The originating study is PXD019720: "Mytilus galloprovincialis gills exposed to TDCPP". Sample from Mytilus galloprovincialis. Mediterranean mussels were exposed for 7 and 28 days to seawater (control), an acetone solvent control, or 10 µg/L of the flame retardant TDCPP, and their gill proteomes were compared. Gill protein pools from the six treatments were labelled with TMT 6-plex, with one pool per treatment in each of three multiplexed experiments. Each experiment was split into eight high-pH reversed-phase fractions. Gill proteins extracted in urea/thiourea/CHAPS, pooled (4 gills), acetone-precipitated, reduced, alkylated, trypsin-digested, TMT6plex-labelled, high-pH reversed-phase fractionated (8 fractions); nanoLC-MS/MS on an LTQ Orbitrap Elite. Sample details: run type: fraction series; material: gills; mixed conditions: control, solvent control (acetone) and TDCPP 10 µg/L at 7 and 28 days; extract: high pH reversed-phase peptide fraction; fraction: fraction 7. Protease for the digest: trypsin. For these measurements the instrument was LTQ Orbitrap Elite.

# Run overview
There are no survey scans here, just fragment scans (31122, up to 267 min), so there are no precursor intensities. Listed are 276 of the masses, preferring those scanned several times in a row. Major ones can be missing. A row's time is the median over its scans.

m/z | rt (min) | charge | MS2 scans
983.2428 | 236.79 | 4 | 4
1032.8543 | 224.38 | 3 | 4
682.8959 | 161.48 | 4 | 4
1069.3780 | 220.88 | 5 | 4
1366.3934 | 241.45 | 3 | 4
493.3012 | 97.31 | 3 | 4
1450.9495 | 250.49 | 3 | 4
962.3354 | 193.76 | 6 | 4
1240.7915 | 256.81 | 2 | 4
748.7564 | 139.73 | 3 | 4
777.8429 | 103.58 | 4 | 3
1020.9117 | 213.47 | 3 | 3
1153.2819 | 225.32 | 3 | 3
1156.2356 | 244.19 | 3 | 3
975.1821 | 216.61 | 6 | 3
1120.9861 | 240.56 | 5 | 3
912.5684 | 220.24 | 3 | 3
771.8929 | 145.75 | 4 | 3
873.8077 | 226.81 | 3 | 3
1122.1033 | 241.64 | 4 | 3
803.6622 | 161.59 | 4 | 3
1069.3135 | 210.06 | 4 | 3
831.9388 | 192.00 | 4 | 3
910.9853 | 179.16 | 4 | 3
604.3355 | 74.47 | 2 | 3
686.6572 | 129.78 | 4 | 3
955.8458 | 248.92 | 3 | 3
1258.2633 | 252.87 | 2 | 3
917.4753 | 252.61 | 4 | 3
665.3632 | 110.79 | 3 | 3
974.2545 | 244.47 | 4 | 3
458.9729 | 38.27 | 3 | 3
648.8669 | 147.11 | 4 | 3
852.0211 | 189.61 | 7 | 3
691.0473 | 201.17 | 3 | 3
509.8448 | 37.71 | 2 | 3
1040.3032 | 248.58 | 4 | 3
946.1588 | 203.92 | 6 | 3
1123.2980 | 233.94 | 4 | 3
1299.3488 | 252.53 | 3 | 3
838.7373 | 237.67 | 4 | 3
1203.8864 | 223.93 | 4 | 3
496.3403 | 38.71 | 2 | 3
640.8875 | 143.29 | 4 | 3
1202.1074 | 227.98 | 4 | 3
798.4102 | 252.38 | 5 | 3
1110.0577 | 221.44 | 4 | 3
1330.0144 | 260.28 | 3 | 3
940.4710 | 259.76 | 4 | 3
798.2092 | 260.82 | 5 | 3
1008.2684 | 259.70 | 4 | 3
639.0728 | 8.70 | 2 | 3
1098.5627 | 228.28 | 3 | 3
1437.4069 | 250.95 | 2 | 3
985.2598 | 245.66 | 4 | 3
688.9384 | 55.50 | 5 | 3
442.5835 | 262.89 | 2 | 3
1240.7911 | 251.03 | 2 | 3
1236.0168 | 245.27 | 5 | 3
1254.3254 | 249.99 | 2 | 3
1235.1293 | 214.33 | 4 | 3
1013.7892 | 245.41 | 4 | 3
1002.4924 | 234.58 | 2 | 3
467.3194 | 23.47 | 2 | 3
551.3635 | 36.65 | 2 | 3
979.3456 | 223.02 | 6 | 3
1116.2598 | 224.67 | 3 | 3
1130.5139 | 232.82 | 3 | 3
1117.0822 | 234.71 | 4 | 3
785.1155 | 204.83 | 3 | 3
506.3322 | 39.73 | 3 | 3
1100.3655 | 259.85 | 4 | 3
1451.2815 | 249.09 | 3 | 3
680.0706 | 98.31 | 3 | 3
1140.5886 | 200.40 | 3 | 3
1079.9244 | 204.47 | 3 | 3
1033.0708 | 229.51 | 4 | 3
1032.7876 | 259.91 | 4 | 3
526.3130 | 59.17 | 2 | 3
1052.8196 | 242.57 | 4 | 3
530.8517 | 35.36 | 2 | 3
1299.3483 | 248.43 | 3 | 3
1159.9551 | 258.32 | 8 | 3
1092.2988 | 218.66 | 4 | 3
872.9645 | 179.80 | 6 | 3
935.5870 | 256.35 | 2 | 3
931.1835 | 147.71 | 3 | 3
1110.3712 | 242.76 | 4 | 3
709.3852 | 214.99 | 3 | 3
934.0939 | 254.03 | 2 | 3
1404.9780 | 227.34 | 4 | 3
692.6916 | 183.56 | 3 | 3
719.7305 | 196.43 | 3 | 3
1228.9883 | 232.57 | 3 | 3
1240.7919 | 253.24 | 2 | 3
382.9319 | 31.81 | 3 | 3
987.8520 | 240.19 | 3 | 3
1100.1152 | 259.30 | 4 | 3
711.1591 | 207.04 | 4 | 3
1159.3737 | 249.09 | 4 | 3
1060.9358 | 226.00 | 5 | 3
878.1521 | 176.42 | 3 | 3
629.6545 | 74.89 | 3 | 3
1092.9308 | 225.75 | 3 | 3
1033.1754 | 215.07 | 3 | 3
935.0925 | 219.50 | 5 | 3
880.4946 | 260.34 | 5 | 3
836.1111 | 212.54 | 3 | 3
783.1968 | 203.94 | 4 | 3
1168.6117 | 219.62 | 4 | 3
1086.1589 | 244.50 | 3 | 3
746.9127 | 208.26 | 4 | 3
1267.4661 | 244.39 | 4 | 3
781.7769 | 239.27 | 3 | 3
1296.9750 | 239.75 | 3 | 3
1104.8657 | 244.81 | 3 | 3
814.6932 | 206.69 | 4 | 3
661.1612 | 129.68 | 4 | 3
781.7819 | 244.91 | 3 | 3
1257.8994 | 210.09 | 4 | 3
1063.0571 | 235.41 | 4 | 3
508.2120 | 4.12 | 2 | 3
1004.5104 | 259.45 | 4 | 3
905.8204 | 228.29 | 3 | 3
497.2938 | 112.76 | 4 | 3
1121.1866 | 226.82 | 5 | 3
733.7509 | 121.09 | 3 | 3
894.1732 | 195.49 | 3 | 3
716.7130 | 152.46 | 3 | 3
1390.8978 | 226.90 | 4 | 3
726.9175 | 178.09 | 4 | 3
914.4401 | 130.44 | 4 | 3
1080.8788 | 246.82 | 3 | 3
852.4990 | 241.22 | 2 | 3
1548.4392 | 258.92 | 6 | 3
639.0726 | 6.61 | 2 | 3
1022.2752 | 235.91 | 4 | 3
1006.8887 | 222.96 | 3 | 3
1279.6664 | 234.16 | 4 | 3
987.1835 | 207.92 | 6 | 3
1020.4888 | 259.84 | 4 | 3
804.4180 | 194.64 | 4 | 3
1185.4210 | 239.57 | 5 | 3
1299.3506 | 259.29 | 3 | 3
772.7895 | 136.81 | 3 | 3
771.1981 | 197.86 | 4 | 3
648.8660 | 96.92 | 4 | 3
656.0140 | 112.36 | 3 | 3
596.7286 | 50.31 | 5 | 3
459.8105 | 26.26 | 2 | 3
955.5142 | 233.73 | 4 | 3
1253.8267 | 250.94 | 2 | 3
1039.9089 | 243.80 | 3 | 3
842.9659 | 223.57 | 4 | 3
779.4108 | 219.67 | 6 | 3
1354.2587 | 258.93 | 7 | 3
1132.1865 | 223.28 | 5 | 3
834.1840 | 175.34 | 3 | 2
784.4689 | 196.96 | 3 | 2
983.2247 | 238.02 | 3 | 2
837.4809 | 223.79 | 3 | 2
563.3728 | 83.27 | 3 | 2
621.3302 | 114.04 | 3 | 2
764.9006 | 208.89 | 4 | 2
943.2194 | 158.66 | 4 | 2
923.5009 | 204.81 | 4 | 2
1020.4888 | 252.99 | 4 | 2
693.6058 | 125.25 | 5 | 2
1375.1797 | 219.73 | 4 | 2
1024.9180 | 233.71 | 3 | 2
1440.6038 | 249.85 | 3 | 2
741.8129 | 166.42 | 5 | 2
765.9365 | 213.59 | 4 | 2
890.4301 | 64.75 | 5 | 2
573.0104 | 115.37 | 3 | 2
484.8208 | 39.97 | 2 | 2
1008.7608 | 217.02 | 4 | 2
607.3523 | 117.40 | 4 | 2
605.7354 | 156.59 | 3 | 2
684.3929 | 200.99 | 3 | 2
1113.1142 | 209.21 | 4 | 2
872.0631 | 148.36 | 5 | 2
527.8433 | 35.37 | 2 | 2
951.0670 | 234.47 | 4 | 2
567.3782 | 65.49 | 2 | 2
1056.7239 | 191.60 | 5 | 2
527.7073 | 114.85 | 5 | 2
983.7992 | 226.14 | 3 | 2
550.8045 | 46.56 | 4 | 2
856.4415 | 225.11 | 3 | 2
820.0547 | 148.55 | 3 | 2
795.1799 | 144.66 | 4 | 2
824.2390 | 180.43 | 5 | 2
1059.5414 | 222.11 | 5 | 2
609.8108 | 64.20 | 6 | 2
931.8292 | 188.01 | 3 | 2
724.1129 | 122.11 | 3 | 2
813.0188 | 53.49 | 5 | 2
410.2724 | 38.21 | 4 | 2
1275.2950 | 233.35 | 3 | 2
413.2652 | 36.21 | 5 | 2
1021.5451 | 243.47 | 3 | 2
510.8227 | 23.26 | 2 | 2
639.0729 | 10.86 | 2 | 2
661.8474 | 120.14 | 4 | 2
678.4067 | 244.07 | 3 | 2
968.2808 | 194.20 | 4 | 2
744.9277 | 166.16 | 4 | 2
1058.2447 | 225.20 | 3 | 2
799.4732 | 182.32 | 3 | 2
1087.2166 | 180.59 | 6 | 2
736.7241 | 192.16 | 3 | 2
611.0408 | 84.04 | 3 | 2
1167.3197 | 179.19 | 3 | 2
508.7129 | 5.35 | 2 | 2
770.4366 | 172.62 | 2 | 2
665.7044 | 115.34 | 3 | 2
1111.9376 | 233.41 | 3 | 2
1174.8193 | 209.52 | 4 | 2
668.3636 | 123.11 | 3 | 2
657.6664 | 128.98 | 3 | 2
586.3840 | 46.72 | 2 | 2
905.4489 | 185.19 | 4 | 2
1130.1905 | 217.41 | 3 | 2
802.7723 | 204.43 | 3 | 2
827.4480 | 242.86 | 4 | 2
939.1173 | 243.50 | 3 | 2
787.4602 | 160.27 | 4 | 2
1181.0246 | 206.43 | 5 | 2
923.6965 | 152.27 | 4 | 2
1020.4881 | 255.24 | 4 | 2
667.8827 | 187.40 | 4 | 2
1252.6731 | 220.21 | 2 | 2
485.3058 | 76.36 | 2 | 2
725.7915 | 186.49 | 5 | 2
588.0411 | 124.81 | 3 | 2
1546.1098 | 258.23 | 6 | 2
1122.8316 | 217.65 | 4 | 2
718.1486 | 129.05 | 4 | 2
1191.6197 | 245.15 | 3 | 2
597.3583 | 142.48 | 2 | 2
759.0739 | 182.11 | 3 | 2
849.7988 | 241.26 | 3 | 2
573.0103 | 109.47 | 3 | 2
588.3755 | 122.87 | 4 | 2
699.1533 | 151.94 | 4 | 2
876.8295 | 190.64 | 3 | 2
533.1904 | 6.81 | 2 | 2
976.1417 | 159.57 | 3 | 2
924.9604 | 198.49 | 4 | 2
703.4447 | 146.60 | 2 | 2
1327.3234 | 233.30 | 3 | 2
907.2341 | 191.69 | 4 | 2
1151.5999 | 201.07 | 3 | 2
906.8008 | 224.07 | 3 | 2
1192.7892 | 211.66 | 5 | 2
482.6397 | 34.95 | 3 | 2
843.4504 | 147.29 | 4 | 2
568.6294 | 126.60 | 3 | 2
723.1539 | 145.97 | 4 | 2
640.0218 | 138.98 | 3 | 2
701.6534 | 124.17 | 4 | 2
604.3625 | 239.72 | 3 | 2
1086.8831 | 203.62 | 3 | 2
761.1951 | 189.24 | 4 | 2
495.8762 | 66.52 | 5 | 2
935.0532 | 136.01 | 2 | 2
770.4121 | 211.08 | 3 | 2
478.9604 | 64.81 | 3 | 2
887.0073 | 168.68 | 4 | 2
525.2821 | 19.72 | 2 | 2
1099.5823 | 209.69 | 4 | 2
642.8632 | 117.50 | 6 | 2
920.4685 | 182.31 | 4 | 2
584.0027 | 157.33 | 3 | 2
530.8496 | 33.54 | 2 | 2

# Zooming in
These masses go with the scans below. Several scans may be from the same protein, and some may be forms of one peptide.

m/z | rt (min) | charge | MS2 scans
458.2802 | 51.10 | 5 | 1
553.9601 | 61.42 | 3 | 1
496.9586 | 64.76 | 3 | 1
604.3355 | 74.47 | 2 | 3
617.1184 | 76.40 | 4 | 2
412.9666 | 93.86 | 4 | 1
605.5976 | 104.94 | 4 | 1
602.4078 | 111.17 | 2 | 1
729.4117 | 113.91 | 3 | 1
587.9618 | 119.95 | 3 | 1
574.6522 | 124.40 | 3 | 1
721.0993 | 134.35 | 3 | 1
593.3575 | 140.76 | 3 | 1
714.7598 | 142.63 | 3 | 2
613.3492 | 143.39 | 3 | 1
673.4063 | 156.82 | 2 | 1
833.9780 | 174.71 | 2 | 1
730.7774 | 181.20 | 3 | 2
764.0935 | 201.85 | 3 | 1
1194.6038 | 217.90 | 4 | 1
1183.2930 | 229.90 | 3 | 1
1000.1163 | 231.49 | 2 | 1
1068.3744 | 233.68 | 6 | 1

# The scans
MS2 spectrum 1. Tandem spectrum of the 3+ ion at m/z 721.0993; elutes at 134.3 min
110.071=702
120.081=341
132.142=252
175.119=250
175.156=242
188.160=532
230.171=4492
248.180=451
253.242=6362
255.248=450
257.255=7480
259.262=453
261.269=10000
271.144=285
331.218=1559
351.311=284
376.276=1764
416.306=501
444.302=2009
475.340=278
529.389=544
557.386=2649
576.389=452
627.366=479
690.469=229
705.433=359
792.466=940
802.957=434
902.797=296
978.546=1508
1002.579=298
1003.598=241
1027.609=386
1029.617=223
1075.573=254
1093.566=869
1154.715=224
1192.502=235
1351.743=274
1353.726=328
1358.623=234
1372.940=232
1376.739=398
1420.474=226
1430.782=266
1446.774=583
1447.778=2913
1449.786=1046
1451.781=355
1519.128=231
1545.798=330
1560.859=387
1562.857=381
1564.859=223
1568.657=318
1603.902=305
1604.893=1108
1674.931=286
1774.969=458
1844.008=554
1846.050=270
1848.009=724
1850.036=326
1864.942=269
Plausible peptides:
1) [TMT6plex]-TLLPGK[TMT6plex]DWSETVK[TMT6plex] - 0.99
From: Transglutaminase 1 (MGAL_10B086924, A0A8B6DMF7)
Ion assignments: 376.276 is y1, 475.340 is y2, 576.389 is y3, 705.433 is y4, 792.466 is y5, 978.546 is y6, 1093.566 is y7, 1604.893 is y10, 802.957 is y10^2, 331.218 is b1, 444.302 is b2, 557.386 is b3, 416.306 is a2, 529.389 is a3, 627.366 is internal PGK[TMT6plex]D, 230.171 is cleaved tag

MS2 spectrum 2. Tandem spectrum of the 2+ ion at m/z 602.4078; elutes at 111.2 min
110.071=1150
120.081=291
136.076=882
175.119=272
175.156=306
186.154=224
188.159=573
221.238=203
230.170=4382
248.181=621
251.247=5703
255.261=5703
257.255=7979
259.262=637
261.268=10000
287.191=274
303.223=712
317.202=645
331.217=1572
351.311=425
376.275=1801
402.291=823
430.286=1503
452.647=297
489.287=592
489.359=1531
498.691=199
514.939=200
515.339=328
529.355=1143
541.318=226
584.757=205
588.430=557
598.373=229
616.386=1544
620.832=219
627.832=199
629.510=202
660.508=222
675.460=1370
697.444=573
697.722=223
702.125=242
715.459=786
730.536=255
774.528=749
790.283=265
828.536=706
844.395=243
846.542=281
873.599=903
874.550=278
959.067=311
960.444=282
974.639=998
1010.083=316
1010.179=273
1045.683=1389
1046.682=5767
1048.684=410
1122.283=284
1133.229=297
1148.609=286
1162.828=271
Plausible peptides:
1) [TMT6plex]-TVVSVLK[TMT6plex] - 0.99
From: Solute carrier family 3 (Neutral and basic amino acid transporter), member 1 (MGAL_10B091771, A0A8B6HIA3)
Ion assignments: 376.275 is y1, 489.359 is y2, 588.430 is y3, 675.460 is y4, 774.528 is y5, 873.599 is y6, 331.217 is b1, 430.286 is b2, 529.355 is b3, 616.386 is b4, 715.459 is b5, 828.536 is b6, 598.373 is b4-H2O, 697.444 is b5-H2O, 303.223 is a1, 402.291 is a2, 230.170 is cleaved tag

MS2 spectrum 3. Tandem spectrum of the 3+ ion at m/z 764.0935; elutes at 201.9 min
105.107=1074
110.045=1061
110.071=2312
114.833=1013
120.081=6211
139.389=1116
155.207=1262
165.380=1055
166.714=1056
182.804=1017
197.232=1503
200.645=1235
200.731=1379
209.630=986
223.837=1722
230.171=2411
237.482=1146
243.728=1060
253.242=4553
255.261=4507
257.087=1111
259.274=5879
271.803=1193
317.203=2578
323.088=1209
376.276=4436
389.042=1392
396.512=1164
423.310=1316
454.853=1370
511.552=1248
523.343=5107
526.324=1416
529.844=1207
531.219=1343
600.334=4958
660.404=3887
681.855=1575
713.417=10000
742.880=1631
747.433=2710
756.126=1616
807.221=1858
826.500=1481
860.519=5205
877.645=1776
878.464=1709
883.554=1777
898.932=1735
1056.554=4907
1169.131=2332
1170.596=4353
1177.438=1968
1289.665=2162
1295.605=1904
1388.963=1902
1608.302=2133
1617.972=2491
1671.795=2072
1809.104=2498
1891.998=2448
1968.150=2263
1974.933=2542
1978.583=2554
Plausible peptides:
1) [TMT6plex]-SPWLIDDNFILSHFK[TMT6plex] - 0.99
From: Leucine-rich repeat-containing protein 43 (MGAL_10B082784, A0A8B6G3R5)
Ion assignments: 376.276 is y1, 523.343 is y2, 660.404 is y3, 747.433 is y4, 860.519 is y5, 317.203 is b1, 600.334 is b3, 713.417 is b4, 826.500 is b5, 1056.554 is b7, 1170.596 is b8, 110.071 is imm(H), 120.081 is imm(F), 230.171 is cleaved tag

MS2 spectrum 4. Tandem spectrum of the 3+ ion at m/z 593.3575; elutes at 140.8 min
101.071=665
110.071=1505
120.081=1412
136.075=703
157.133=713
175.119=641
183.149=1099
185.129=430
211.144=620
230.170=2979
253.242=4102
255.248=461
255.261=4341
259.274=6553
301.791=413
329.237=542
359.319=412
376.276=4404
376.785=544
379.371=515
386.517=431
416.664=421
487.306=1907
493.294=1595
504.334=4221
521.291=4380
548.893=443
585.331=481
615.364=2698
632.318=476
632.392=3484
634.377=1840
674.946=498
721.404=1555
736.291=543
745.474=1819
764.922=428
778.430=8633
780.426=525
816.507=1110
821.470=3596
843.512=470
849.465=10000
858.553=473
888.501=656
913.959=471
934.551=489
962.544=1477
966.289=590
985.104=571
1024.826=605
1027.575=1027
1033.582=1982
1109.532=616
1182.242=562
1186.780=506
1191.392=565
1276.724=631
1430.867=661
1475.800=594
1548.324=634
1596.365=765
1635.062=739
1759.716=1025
Plausible peptides:
1) [TMT6plex]-AGYLSGALALQQK[TMT6plex] - 0.99
From: Uncharacterized protein (MGAL_10B051676, A0A8B6CD17)
Ion assignments: 376.276 is y1, 504.334 is y2, 632.392 is y3, 745.474 is y4, 816.507 is y5, 521.291 is b3, 634.377 is b4, 721.404 is b5, 778.430 is b6, 849.465 is b7, 962.544 is b8, 1033.582 is b9, 487.306 is y2-NH3, 615.364 is y3-NH3, 493.294 is a3, 821.470 is a7, 934.551 is a8, 157.133 is internal AL-CO, 185.129 is internal AL, 101.071 is imm(Q), 136.075 is imm(Y), 230.170 is cleaved tag

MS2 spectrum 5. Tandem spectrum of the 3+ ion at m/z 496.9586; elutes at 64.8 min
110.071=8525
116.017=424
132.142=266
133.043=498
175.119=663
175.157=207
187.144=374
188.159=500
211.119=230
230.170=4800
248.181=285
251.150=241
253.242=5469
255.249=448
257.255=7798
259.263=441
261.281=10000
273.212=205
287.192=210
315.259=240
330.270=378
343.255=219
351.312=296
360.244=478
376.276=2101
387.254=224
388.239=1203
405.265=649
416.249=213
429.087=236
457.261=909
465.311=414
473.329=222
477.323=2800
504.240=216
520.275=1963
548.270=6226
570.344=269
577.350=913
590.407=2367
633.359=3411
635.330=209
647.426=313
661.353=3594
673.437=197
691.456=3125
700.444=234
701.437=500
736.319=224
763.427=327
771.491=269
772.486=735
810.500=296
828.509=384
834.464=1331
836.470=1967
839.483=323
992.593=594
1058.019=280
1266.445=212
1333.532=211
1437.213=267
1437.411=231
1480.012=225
Plausible peptides:
1) [TMT6plex]-GTC[Carbamidomethyl]IHTLTK[TMT6plex] - 0.99
From: Transducin (Beta)-like 1 (MGAL_10B007063, A0A8B6DZA9)
Ion assignments: 376.276 is y1, 477.323 is y2, 590.407 is y3, 691.456 is y4, 828.509 is y5, 287.192 is b1, 388.239 is b2, 548.270 is b3, 661.353 is b4, 810.500 is y5-H2O, 360.244 is a2, 520.275 is a3, 633.359 is a4, 251.150 is internal IH, 110.071 is imm(H), 133.043 is imm(C(cam)), 230.170 is cleaved tag

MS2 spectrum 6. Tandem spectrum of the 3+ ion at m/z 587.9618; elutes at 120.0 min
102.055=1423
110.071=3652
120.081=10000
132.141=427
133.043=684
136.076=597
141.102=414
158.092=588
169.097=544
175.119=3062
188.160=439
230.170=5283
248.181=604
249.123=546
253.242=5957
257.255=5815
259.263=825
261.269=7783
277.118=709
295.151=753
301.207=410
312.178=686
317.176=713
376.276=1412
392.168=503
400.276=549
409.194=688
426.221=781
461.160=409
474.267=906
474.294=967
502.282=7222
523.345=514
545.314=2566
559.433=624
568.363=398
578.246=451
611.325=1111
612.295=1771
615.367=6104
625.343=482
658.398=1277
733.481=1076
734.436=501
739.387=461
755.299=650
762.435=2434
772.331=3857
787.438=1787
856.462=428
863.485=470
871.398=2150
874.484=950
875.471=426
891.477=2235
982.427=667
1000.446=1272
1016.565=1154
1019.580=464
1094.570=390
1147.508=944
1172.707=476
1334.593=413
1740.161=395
Plausible peptides:
1) [TMT6plex]-GTGGIFEVC[Carbamidomethyl]WNHR - 0.99
From: Transducin (Beta)-like 1 (MGAL_10B007063, A0A8B6DZA9)
Ion assignments: 175.119 is y1, 312.178 is y2, 426.221 is y3, 612.295 is y4, 772.331 is y5, 871.398 is y6, 1000.446 is y7, 1147.508 is y8, 502.282 is b4, 615.367 is b5, 762.435 is b6, 891.477 is b7, 158.092 is y1-NH3, 295.151 is y2-NH3, 409.194 is y3-NH3, 755.299 is y5-NH3, 982.427 is y7-H2O, 734.436 is a6, 863.485 is a7, 249.123 is internal FE-CO, 277.118 is internal FE, 461.160 is internal C[Carbamidomethyl]WN, 102.055 is imm(E), 110.071 is imm(H), 120.081 is imm(F), 133.043 is imm(C(cam)), 230.170 is cleaved tag
Further peaks fit a co-eluting peptide: [TMT6plex]-VSELESFQHAVER (3+), giving 474.267 is y4, 545.314 is b3, 611.325 is y5, 658.398 is b4, 739.387 is y6, 787.438 is b5

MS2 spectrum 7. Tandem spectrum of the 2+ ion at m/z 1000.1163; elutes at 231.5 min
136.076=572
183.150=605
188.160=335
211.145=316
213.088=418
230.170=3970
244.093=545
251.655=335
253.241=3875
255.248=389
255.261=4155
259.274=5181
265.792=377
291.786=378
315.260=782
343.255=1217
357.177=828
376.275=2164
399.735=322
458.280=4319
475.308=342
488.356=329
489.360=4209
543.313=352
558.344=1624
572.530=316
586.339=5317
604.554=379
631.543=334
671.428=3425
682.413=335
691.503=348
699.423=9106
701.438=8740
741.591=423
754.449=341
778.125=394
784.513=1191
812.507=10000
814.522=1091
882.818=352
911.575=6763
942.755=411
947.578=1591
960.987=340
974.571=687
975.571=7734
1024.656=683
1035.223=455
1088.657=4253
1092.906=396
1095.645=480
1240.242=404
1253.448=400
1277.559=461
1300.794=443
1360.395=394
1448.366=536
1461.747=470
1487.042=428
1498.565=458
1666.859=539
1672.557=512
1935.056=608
Plausible peptides:
1) [TMT6plex]-LDQLIYIPLPDLK[TMT6plex] - 0.99
From: Transitional endoplasmic reticulum ATPase (MGAL_10B073396, A0A8B6DJV9)
Ion assignments: 376.275 is y1, 489.360 is y2, 701.438 is y4, 814.522 is y5, 911.575 is y6, 1024.656 is y7, 1300.794 is y9, 343.255 is b1, 458.280 is b2, 586.339 is b3, 699.423 is b4, 812.507 is b5, 975.571 is b6, 1088.657 is b7, 315.260 is a1, 558.344 is a3, 671.428 is a4, 784.513 is a5, 947.578 is a6, 183.150 is internal IP-CO, 211.145 is internal IP, 213.088 is internal PD, 244.093 is internal DQ, 357.177 is internal DQL, 136.076 is imm(Y), 230.170 is cleaved tag

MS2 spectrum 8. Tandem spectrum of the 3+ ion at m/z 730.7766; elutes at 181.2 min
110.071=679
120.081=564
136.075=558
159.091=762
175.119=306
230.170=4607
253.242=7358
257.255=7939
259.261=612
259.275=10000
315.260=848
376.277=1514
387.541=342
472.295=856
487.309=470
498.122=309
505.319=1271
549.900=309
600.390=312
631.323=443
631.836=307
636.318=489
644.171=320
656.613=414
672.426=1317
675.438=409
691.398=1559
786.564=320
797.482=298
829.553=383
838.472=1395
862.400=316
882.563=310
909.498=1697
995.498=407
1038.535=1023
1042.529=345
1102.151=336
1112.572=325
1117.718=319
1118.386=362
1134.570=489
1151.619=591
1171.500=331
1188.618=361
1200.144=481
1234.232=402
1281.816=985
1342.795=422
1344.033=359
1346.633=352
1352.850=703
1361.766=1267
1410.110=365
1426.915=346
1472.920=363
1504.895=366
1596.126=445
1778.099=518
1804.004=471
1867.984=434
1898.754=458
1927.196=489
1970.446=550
Plausible peptides:
1) [TMT6plex]-IEK[TMT6plex]PILEAFWEK[TMT6plex] - 0.99
From: Uncharacterized protein (MGAL_10B009474, A0A8B6FAK8)
Ion assignments: 376.277 is y1, 505.319 is y2, 691.398 is y3, 838.472 is y4, 909.498 is y5, 1038.535 is y6, 1151.619 is y7, 1361.766 is y9, 472.295 is b2, 829.553 is b3, 1281.816 is b7, 1352.850 is b8, 487.309 is y2-H2O, 315.260 is a1, 120.081 is imm(F), 159.091 is imm(W), 230.170 is cleaved tag

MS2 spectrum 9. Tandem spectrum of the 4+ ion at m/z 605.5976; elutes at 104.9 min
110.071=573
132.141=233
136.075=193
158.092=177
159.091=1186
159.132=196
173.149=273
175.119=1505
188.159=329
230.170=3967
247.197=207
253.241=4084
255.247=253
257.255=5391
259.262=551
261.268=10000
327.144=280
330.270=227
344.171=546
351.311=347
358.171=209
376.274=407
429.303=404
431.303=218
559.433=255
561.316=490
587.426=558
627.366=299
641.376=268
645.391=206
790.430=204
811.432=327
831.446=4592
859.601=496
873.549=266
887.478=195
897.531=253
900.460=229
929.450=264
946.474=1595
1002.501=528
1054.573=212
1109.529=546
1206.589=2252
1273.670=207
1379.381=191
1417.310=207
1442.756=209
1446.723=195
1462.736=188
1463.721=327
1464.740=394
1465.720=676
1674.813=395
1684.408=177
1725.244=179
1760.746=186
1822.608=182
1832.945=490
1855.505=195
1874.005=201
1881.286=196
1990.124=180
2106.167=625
Plausible peptides:
1) [TMT6plex]-K[TMT6plex]PDGK[TMT6plex]PYN[Deamidated]GNVSIWR - 0.99
From: Transglutaminase 1 (MGAL_10B021275, A0A8B6FEN0)
Ion assignments: 175.119 is y1, 561.316 is y4, 831.446 is y7, 946.474 is y8, 1109.529 is y9, 1206.589 is y10, 1832.945 is y14, 587.426 is b1, 158.092 is y1-NH3, 344.171 is y2-NH3, 929.450 is y8-NH3, 559.433 is a1, 358.171 is internal GNVS, 627.366 is internal PDGK[TMT6plex], 887.478 is internal PDGK[TMT6plex]PY, 136.075 is imm(Y), 159.091 is imm(W), 230.170 is cleaved tag

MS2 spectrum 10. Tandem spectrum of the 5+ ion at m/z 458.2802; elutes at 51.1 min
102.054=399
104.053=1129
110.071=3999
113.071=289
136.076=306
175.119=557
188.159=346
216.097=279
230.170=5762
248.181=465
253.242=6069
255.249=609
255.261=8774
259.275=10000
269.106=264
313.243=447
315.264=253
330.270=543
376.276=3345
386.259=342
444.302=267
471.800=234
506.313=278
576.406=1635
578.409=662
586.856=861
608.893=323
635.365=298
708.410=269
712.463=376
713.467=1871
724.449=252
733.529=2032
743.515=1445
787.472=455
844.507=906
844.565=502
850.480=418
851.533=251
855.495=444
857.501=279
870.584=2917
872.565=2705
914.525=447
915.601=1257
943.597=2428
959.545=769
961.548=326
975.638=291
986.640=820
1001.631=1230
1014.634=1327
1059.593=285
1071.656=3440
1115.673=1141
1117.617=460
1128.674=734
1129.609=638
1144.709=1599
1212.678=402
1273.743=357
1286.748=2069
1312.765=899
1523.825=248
Plausible peptides:
1) [TMT6plex]-GK[TMT6plex]VEAAGTNMHK[TMT6plex]K[TMT6plex] - 0.99
From: Uncharacterized protein (MGAL_10B031804, A0A8B6GH04)
Ion assignments: 376.276 is y1, 733.529 is y2, 870.584 is y3, 1001.631 is y4, 1115.673 is y5, 1273.743 is y7, 708.410 is y9^2, 743.515 is b3, 872.565 is b4, 943.597 is b5, 1014.634 is b6, 1071.656 is b7, 586.856 is b8^2, 1286.748 is b9, 635.365 is b9-NH3^2, 844.565 is a4, 915.601 is a5, 986.640 is a6, 102.054 is imm(E), 104.053 is imm(M), 110.071 is imm(H), 230.170 is cleaved tag

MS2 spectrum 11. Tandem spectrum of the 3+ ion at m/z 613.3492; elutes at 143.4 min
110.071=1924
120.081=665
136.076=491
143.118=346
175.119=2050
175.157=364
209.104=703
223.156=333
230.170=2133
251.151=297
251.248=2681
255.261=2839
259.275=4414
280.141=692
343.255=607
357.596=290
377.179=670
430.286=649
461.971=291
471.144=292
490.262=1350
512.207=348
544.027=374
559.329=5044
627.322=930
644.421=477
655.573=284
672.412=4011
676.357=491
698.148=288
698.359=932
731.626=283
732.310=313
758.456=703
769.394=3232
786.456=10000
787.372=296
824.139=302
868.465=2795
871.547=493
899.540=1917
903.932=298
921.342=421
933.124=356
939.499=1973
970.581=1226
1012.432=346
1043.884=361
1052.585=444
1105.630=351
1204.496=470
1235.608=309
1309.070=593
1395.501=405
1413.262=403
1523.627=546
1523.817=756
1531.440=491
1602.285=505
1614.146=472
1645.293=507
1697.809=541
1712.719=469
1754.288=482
Plausible peptides:
1) [TMT6plex]-ISELNLAVAAHISDR - 0.99
From: Leucine-rich repeat-containing protein 16 (MGAL_10B003826, A0A8B6BI20)
Ion assignments: 175.119 is y1, 377.179 is y3, 490.262 is y4, 627.322 is y5, 698.359 is y6, 769.394 is y7, 868.465 is y8, 939.499 is y9, 1052.585 is y10, 343.255 is b1, 430.286 is b2, 559.329 is b3, 672.412 is b4, 786.456 is b5, 899.540 is b6, 970.581 is b7, 644.421 is a4, 758.456 is a5, 871.547 is a6, 209.104 is internal AH, 223.156 is internal HI-CO, 251.151 is internal HI, 280.141 is internal AAH, 110.071 is imm(H), 230.170 is cleaved tag

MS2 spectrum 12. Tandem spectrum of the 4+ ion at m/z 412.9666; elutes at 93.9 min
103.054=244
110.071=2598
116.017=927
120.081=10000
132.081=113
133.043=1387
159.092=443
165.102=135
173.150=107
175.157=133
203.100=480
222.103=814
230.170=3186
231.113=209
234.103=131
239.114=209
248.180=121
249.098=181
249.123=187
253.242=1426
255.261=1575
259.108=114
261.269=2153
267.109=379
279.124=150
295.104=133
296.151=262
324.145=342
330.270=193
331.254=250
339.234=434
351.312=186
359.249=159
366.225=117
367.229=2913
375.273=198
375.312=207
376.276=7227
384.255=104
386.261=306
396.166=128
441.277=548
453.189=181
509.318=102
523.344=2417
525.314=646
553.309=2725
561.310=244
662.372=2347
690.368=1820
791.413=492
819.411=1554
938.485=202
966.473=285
Plausible peptides:
1) [TMT6plex]-HWHEFC[Carbamidomethyl]FK[TMT6plex] - 0.99
From: Uncharacterized protein (MGAL_10B031643, A0A8B6FV73)
Ion assignments: 376.276 is y1, 523.344 is y2, 367.229 is b1, 553.309 is b2, 690.368 is b3, 819.411 is b4, 966.473 is b5, 359.249 is y1-NH3, 339.234 is a1, 525.314 is a2, 662.372 is a3, 791.413 is a4, 938.485 is a5, 239.114 is internal HE-CO, 249.098 is internal HE-H2O, 267.109 is internal HE, 296.151 is internal WH-CO, 324.145 is internal WH, 453.189 is internal WHE, 110.071 is imm(H), 120.081 is imm(F), 133.043 is imm(C(cam)), 159.092 is imm(W), 230.170 is cleaved tag

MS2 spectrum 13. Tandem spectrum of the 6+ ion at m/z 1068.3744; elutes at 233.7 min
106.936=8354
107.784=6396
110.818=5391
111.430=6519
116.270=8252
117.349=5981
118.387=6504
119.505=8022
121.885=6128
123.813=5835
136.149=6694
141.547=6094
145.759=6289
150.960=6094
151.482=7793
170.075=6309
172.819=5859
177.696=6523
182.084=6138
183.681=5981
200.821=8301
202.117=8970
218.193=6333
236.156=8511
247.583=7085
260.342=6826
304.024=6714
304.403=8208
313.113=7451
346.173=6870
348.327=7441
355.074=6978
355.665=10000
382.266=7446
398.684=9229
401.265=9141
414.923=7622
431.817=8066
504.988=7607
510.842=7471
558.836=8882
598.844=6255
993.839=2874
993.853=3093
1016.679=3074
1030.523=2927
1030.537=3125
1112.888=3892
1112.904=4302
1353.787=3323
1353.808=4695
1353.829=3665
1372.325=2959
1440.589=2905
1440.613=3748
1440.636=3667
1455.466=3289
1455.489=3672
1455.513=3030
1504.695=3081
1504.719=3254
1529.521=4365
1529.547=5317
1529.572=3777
Plausible peptides: unidentified

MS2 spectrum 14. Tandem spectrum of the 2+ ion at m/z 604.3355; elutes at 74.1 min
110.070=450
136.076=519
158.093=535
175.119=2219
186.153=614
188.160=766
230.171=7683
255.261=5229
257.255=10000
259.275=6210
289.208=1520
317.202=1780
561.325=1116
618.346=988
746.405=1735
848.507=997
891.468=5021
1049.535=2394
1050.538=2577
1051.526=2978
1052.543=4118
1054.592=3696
Plausible peptides:
1) [TMT6plex]-SPFGQTSVR - 0.99
From: Sperm-tail PG-rich repeat-containing protein 2 (MGAL_10B022524, A0A8B6CR00)
Ion assignments: 175.119 is y1, 891.468 is y8, 317.202 is b1, 561.325 is b3, 618.346 is b4, 746.405 is b5, 158.093 is y1-NH3, 289.208 is a1, 230.171 is cleaved tag

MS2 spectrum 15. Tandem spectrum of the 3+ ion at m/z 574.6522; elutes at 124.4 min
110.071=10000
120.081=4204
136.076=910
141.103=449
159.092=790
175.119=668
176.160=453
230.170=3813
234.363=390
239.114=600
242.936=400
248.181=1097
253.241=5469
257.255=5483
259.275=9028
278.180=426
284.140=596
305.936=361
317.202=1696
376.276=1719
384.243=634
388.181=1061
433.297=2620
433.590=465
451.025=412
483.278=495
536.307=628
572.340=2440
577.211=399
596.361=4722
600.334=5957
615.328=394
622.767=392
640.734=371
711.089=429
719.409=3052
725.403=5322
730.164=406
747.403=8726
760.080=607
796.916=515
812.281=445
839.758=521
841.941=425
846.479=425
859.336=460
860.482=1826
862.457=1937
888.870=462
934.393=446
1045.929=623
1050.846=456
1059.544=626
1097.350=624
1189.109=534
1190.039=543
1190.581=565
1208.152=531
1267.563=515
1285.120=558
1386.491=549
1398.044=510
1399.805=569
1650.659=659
Plausible peptides:
1) [TMT6plex]-SPWFIHEYGK[TMT6plex] - 0.99
From: Uncharacterized protein (MGAL_10B009474, A0A8B6FAK8)
Ion assignments: 376.276 is y1, 433.297 is y2, 596.361 is y3, 725.403 is y4, 862.457 is y5, 317.202 is b1, 600.334 is b3, 747.403 is b4, 860.482 is b5, 572.340 is a3, 719.409 is a4, 284.140 is internal PW, 110.071 is imm(H), 120.081 is imm(F), 136.076 is imm(Y), 159.092 is imm(W), 230.170 is cleaved tag

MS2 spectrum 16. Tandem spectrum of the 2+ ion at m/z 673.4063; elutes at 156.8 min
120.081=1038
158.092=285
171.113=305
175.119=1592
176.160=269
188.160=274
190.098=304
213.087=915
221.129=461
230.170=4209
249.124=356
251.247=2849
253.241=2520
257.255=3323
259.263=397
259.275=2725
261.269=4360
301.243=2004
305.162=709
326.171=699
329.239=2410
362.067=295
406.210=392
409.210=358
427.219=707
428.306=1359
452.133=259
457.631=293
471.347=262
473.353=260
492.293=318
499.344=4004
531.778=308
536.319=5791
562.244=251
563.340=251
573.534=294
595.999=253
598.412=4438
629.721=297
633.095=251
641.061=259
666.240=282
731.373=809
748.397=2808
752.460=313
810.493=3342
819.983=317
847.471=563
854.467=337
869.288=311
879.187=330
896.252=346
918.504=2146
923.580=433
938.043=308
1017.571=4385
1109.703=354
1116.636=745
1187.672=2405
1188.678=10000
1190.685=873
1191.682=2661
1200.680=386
Plausible peptides:
1) [TMT6plex]-VVAVPDLTFR - 0.99
From: Uncharacterized protein (MGAL_10B007446, A0A8B6CXF7)
Ion assignments: 175.119 is y1, 536.319 is y4, 748.397 is y6, 847.471 is y7, 918.504 is y8, 1017.571 is y9, 329.239 is b1, 428.306 is b2, 499.344 is b3, 598.412 is b4, 810.493 is b6, 923.580 is b7, 158.092 is y1-NH3, 305.162 is y2-NH3, 406.210 is y3-NH3, 731.373 is y6-NH3, 301.243 is a1, 471.347 is a3, 171.113 is internal VA, 213.087 is internal PD, 221.129 is internal TF-CO, 249.124 is internal TF, 326.171 is internal PDL, 427.219 is internal PDLT, 120.081 is imm(F), 230.170 is cleaved tag

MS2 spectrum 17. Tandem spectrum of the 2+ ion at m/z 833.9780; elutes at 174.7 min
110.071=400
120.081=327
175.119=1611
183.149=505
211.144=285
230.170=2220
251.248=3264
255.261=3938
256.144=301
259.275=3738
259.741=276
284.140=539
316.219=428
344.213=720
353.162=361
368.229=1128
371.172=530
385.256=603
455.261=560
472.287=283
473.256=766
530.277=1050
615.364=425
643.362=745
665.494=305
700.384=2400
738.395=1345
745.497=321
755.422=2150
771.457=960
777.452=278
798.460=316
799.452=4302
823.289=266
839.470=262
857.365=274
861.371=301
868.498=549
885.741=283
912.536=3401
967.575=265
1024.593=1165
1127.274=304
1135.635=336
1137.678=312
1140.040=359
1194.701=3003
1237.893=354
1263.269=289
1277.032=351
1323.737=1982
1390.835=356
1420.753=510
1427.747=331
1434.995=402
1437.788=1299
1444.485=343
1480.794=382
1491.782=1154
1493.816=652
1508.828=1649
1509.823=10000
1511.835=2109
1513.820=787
Plausible peptides:
1) [TMT6plex]-NEGLGVLPWSPLR - 0.99
From: NADP-dependent oxidoreductase domain-containing protein (MGAL_10B063621, A0A8B6GN13)
Ion assignments: 175.119 is y1, 385.256 is y3, 472.287 is y4, 755.422 is y6, 868.498 is y7, 967.575 is y8, 1024.593 is y9, 1137.678 is y10, 1194.701 is y11, 1323.737 is y12, 344.213 is b1, 473.256 is b2, 530.277 is b3, 643.362 is b4, 700.384 is b5, 799.452 is b6, 912.536 is b7, 368.229 is y3-NH3, 455.261 is y4-NH3, 738.395 is y6-NH3, 316.219 is a1, 615.364 is a4, 771.457 is a6, 183.149 is internal LP-CO, 211.144 is internal LP, 256.144 is internal PW-CO, 284.140 is internal PW, 353.162 is internal PWS-H2O, 371.172 is internal PWS, 230.170 is cleaved tag

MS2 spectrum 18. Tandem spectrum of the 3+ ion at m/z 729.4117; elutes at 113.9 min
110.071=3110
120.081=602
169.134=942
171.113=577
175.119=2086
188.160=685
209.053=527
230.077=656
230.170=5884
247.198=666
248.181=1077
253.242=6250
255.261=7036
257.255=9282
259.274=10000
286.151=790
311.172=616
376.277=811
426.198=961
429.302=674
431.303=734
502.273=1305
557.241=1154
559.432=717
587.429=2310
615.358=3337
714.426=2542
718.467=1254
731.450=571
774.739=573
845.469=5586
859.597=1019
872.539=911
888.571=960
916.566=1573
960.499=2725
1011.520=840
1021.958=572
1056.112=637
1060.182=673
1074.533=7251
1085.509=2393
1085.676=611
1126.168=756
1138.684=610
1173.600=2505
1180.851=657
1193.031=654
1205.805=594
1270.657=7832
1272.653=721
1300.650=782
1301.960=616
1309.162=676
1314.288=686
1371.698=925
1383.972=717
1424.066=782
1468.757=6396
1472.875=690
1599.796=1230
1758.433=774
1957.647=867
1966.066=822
Plausible peptides:
1) [TMT6plex]-K[TMT6plex]MPTPVNDMVLAQQR - 0.99
From: Leucine-rich repeat-containing protein 16 (MGAL_10B003826, A0A8B6BI20)
Ion assignments: 175.119 is y1, 502.273 is y4, 615.358 is y5, 714.426 is y6, 845.469 is y7, 960.499 is y8, 1074.533 is y9, 1173.600 is y10, 1270.657 is y11, 1371.698 is y12, 1468.757 is y13, 1599.796 is y14, 587.429 is b1, 718.467 is b2, 916.566 is b4, 286.151 is y2-NH3, 559.432 is a1, 888.571 is a4, 230.077 is internal ND, 311.172 is internal PVN, 426.198 is internal PVND, 557.241 is internal PVNDM, 230.170 is cleaved tag

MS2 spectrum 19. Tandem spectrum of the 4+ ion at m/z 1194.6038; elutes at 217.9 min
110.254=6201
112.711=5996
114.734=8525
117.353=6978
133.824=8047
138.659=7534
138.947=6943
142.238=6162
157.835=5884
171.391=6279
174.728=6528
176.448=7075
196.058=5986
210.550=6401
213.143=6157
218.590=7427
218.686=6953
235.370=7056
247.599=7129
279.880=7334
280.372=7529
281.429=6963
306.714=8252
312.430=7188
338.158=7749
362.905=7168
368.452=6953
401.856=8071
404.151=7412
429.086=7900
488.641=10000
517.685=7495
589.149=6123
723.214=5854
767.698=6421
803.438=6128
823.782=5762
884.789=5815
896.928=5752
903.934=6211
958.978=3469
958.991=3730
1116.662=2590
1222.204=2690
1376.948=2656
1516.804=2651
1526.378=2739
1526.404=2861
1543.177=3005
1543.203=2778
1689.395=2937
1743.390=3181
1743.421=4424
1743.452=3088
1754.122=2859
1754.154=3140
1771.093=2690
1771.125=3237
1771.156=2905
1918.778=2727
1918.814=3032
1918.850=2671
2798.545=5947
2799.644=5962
Plausible peptides: no confident match

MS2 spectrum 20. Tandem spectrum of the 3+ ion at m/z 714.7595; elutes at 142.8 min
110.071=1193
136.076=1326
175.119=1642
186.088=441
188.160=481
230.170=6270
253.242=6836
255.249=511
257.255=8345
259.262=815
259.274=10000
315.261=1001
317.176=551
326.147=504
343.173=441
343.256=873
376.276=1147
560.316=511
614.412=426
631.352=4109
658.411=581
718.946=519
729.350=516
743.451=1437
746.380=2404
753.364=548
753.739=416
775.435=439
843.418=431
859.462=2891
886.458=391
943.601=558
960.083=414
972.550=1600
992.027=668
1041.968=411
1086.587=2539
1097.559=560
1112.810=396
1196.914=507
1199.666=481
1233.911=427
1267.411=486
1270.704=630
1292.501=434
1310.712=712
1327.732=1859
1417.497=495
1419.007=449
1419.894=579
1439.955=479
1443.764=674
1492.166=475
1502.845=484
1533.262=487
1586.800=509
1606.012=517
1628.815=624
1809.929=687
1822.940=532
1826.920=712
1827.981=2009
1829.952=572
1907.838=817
Plausible peptides:
1) [TMT6plex]-LK[TMT6plex]DQINILDATVGQR - 0.99
From: Pyridoxal-dependent decarboxylase domain-containing protein 1 (MGAL_10B068732, A0A8B6GC89)
Ion assignments: 175.119 is y1, 560.316 is y5, 631.352 is y6, 746.380 is y7, 859.462 is y8, 972.550 is y9, 1086.587 is y10, 1199.666 is y11, 1327.732 is y12, 343.256 is b1, 943.601 is b4, 343.173 is y3-NH3, 729.350 is y7-NH3, 1310.712 is y12-NH3, 315.261 is a1, 230.170 is cleaved tag

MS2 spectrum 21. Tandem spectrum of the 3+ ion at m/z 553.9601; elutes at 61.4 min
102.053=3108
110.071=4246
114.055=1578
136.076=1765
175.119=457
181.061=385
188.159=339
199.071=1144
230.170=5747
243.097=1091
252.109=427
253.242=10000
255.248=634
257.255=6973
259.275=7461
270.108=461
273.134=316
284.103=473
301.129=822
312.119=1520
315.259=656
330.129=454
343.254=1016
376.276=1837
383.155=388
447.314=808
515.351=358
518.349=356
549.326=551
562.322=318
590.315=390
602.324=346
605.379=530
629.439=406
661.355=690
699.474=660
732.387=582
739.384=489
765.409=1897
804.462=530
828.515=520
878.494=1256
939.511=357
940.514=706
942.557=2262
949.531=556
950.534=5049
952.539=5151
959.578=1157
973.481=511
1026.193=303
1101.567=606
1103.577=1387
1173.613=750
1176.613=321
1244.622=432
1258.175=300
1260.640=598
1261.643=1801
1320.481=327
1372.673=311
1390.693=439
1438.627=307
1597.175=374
Plausible peptides:
1) [Acetyl]-AESAYHNEALRK[TMT6plex] - 0.90
From: Uncharacterized protein (MGAL_10B055846, A0A8B6FNK9)
Ion assignments: 376.276 is y1, 959.578 is y6, 114.055 is b1, 243.097 is b2, 330.129 is b3, 515.351 is y2-NH3, 699.474 is y4-NH3, 828.515 is y5-NH3, 942.557 is y6-NH3, 312.119 is b3-H2O, 383.155 is b4-H2O, 110.071 is imm(H), 136.076 is imm(Y), 230.170 is cleaved tag

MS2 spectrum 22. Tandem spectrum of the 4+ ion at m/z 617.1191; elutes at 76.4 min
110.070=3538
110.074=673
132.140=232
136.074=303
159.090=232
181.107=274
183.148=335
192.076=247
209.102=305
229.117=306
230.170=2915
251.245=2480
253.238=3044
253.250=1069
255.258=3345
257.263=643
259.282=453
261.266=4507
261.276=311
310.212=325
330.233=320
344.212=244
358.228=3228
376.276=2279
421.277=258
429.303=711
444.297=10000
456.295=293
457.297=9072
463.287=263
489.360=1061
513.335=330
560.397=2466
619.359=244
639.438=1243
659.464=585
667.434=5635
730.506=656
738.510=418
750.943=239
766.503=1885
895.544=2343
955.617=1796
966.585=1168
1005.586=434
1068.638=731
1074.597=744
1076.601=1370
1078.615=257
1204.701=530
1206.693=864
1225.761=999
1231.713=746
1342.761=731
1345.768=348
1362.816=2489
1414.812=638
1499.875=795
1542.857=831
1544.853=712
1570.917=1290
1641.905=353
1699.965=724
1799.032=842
Plausible peptides:
1) [TMT6plex]-QVPLVEAHHNRPQAVALK[TMT6plex] - 0.99
From: KH domain-containing, RNA-binding, signal transduction-associated protein 2 (MGAL_10B024109, A0A8B6BSC1)
Ion assignments: 376.276 is y1, 489.360 is y2, 560.397 is y3, 659.464 is y4, 330.233 is y4^2, 730.506 is y5, 955.617 is y7, 1225.761 is y9, 1362.816 is y10, 1499.875 is y11, 1570.917 is y12, 1699.965 is y13, 1799.032 is y14, 358.228 is b1, 457.297 is b2, 667.434 is b4, 766.503 is b5, 895.544 is b6, 966.585 is b7, 429.303 is a2, 639.438 is a4, 738.510 is a5, 181.107 is internal AH-CO, 209.102 is internal AH, 229.117 is internal VE, 310.212 is internal VPL, 110.070 is imm(H), 230.170 is cleaved tag

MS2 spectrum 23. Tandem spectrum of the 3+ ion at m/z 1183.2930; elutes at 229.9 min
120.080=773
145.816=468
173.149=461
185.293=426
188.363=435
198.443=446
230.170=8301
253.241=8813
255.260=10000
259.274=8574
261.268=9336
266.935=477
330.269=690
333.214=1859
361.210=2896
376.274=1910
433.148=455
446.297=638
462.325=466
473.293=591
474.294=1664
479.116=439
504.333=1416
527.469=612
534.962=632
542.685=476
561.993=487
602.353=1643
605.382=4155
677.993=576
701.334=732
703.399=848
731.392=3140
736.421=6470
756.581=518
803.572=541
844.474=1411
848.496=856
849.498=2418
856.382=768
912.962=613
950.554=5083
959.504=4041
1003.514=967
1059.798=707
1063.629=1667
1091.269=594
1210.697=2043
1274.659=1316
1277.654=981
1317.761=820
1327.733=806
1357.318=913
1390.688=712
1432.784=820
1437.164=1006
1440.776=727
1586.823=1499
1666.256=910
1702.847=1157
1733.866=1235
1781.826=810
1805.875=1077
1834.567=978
Plausible peptides:
1) [TMT6plex]-MIQEIDK[TMT6plex]DGSGTIDFNDFLTIMTQK[TMT6plex] - 0.99
From: Centrin-1 (MGAL_10B060771, A0A8B6BX68)
Ion assignments: 376.274 is y1, 504.333 is y2, 605.382 is y3, 736.421 is y4, 849.498 is y5, 950.554 is y6, 1063.629 is y7, 1210.697 is y8, 1586.823 is y11, 361.210 is b1, 474.294 is b2, 602.353 is b3, 731.392 is b4, 844.474 is b5, 959.504 is b6, 333.214 is a1, 446.297 is a2, 703.399 is a4, 120.080 is imm(F), 230.170 is cleaved tag

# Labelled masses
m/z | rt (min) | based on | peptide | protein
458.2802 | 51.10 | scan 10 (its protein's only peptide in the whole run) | [TMT6plex]-GK[TMT6plex]VEAAGTNMHK[TMT6plex]K[TMT6plex] | Uncharacterized protein (A0A8B6GH04) (rests on one peptide)
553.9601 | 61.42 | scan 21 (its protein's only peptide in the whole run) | [Acetyl]-AESAYHNEALRK[TMT6plex] | Uncharacterized protein (A0A8B6FNK9) (rests on one peptide)
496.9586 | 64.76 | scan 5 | [TMT6plex]-GTC[Carbamidomethyl]IHTLTK[TMT6plex] | Transducin (Beta)-like 1 (A0A8B6DZA9)
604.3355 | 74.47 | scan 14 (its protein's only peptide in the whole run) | [TMT6plex]-SPFGQTSVR | Sperm-tail PG-rich repeat-containing protein 2 (A0A8B6CR00) (rests on one peptide)
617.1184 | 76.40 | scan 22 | [TMT6plex]-QVPLVEAHHNRPQAVALK[TMT6plex] | KH domain-containing, RNA-binding, signal transduction-associated protein 2 (A0A8B6BSC1)
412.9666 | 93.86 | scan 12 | [TMT6plex]-HWHEFC[Carbamidomethyl]FK[TMT6plex] | Uncharacterized protein (A0A8B6FV73)
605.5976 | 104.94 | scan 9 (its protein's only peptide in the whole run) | [TMT6plex]-K[TMT6plex]PDGK[TMT6plex]PYN[Deamidated]GNVSIWR | Transglutaminase 1 (A0A8B6FEN0) (rests on one peptide)
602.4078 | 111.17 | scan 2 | [TMT6plex]-TVVSVLK[TMT6plex] | Solute carrier family 3 (Neutral and basic amino acid transporter), member 1 (A0A8B6HIA3)
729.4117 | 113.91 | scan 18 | [TMT6plex]-K[TMT6plex]MPTPVNDMVLAQQR | Leucine-rich repeat-containing protein 16 (A0A8B6BI20)
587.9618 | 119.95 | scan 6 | [TMT6plex]-GTGGIFEVC[Carbamidomethyl]WNHR | Transducin (Beta)-like 1 (A0A8B6DZA9)
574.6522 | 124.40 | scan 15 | [TMT6plex]-SPWFIHEYGK[TMT6plex] | Uncharacterized protein (A0A8B6FAK8)
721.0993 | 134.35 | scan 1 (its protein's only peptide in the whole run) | [TMT6plex]-TLLPGK[TMT6plex]DWSETVK[TMT6plex] | Transglutaminase 1 (A0A8B6DMF7) (rests on one peptide)
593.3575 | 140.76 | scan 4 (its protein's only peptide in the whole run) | [TMT6plex]-AGYLSGALALQQK[TMT6plex] | Uncharacterized protein (A0A8B6CD17) (rests on one peptide)
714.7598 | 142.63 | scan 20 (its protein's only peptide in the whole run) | [TMT6plex]-LK[TMT6plex]DQINILDATVGQR | Pyridoxal-dependent decarboxylase domain-containing protein 1 (A0A8B6GC89) (rests on one peptide)
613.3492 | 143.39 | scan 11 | [TMT6plex]-ISELNLAVAAHISDR | Leucine-rich repeat-containing protein 16 (A0A8B6BI20)
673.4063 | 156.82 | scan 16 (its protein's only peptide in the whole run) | [TMT6plex]-VVAVPDLTFR | Uncharacterized protein (A0A8B6CXF7) (rests on one peptide)
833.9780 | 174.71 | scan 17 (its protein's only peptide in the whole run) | [TMT6plex]-NEGLGVLPWSPLR | NADP-dependent oxidoreductase domain-containing protein (A0A8B6GN13) (rests on one peptide)
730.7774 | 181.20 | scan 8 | [TMT6plex]-IEK[TMT6plex]PILEAFWEK[TMT6plex] | Uncharacterized protein (A0A8B6FAK8)
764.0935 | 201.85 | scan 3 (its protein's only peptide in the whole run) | [TMT6plex]-SPWLIDDNFILSHFK[TMT6plex] | Leucine-rich repeat-containing protein 43 (A0A8B6G3R5) (rests on one peptide)
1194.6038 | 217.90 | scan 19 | unknown | -
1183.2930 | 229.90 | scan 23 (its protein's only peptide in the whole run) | [TMT6plex]-MIQEIDK[TMT6plex]DGSGTIDFNDFLTIMTQK[TMT6plex] | Centrin-1 (A0A8B6BX68) (rests on one peptide)
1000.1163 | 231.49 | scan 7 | [TMT6plex]-LDQLIYIPLPDLK[TMT6plex] | Transitional endoplasmic reticulum ATPase (A0A8B6DJV9)
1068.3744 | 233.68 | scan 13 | unknown | -

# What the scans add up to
- Scans 5 and 6: 2 peptides of Transducin (Beta)-like 1 (MGAL_10B007063, A0A8B6DZA9). These scans cover residues 408-416 and 458-470 of its 490 residues.
- Scans 8 and 15: 2 peptides of Uncharacterized protein (MGAL_10B009474, A0A8B6FAK8). These scans cover residues 133-142 and 302-313 of its 379 residues.
- Scans 11 and 18: 2 peptides of Leucine-rich repeat-containing protein 16 (MGAL_10B003826, A0A8B6BI20). These scans cover residues 644-658 and 841-855 of its 1574 residues.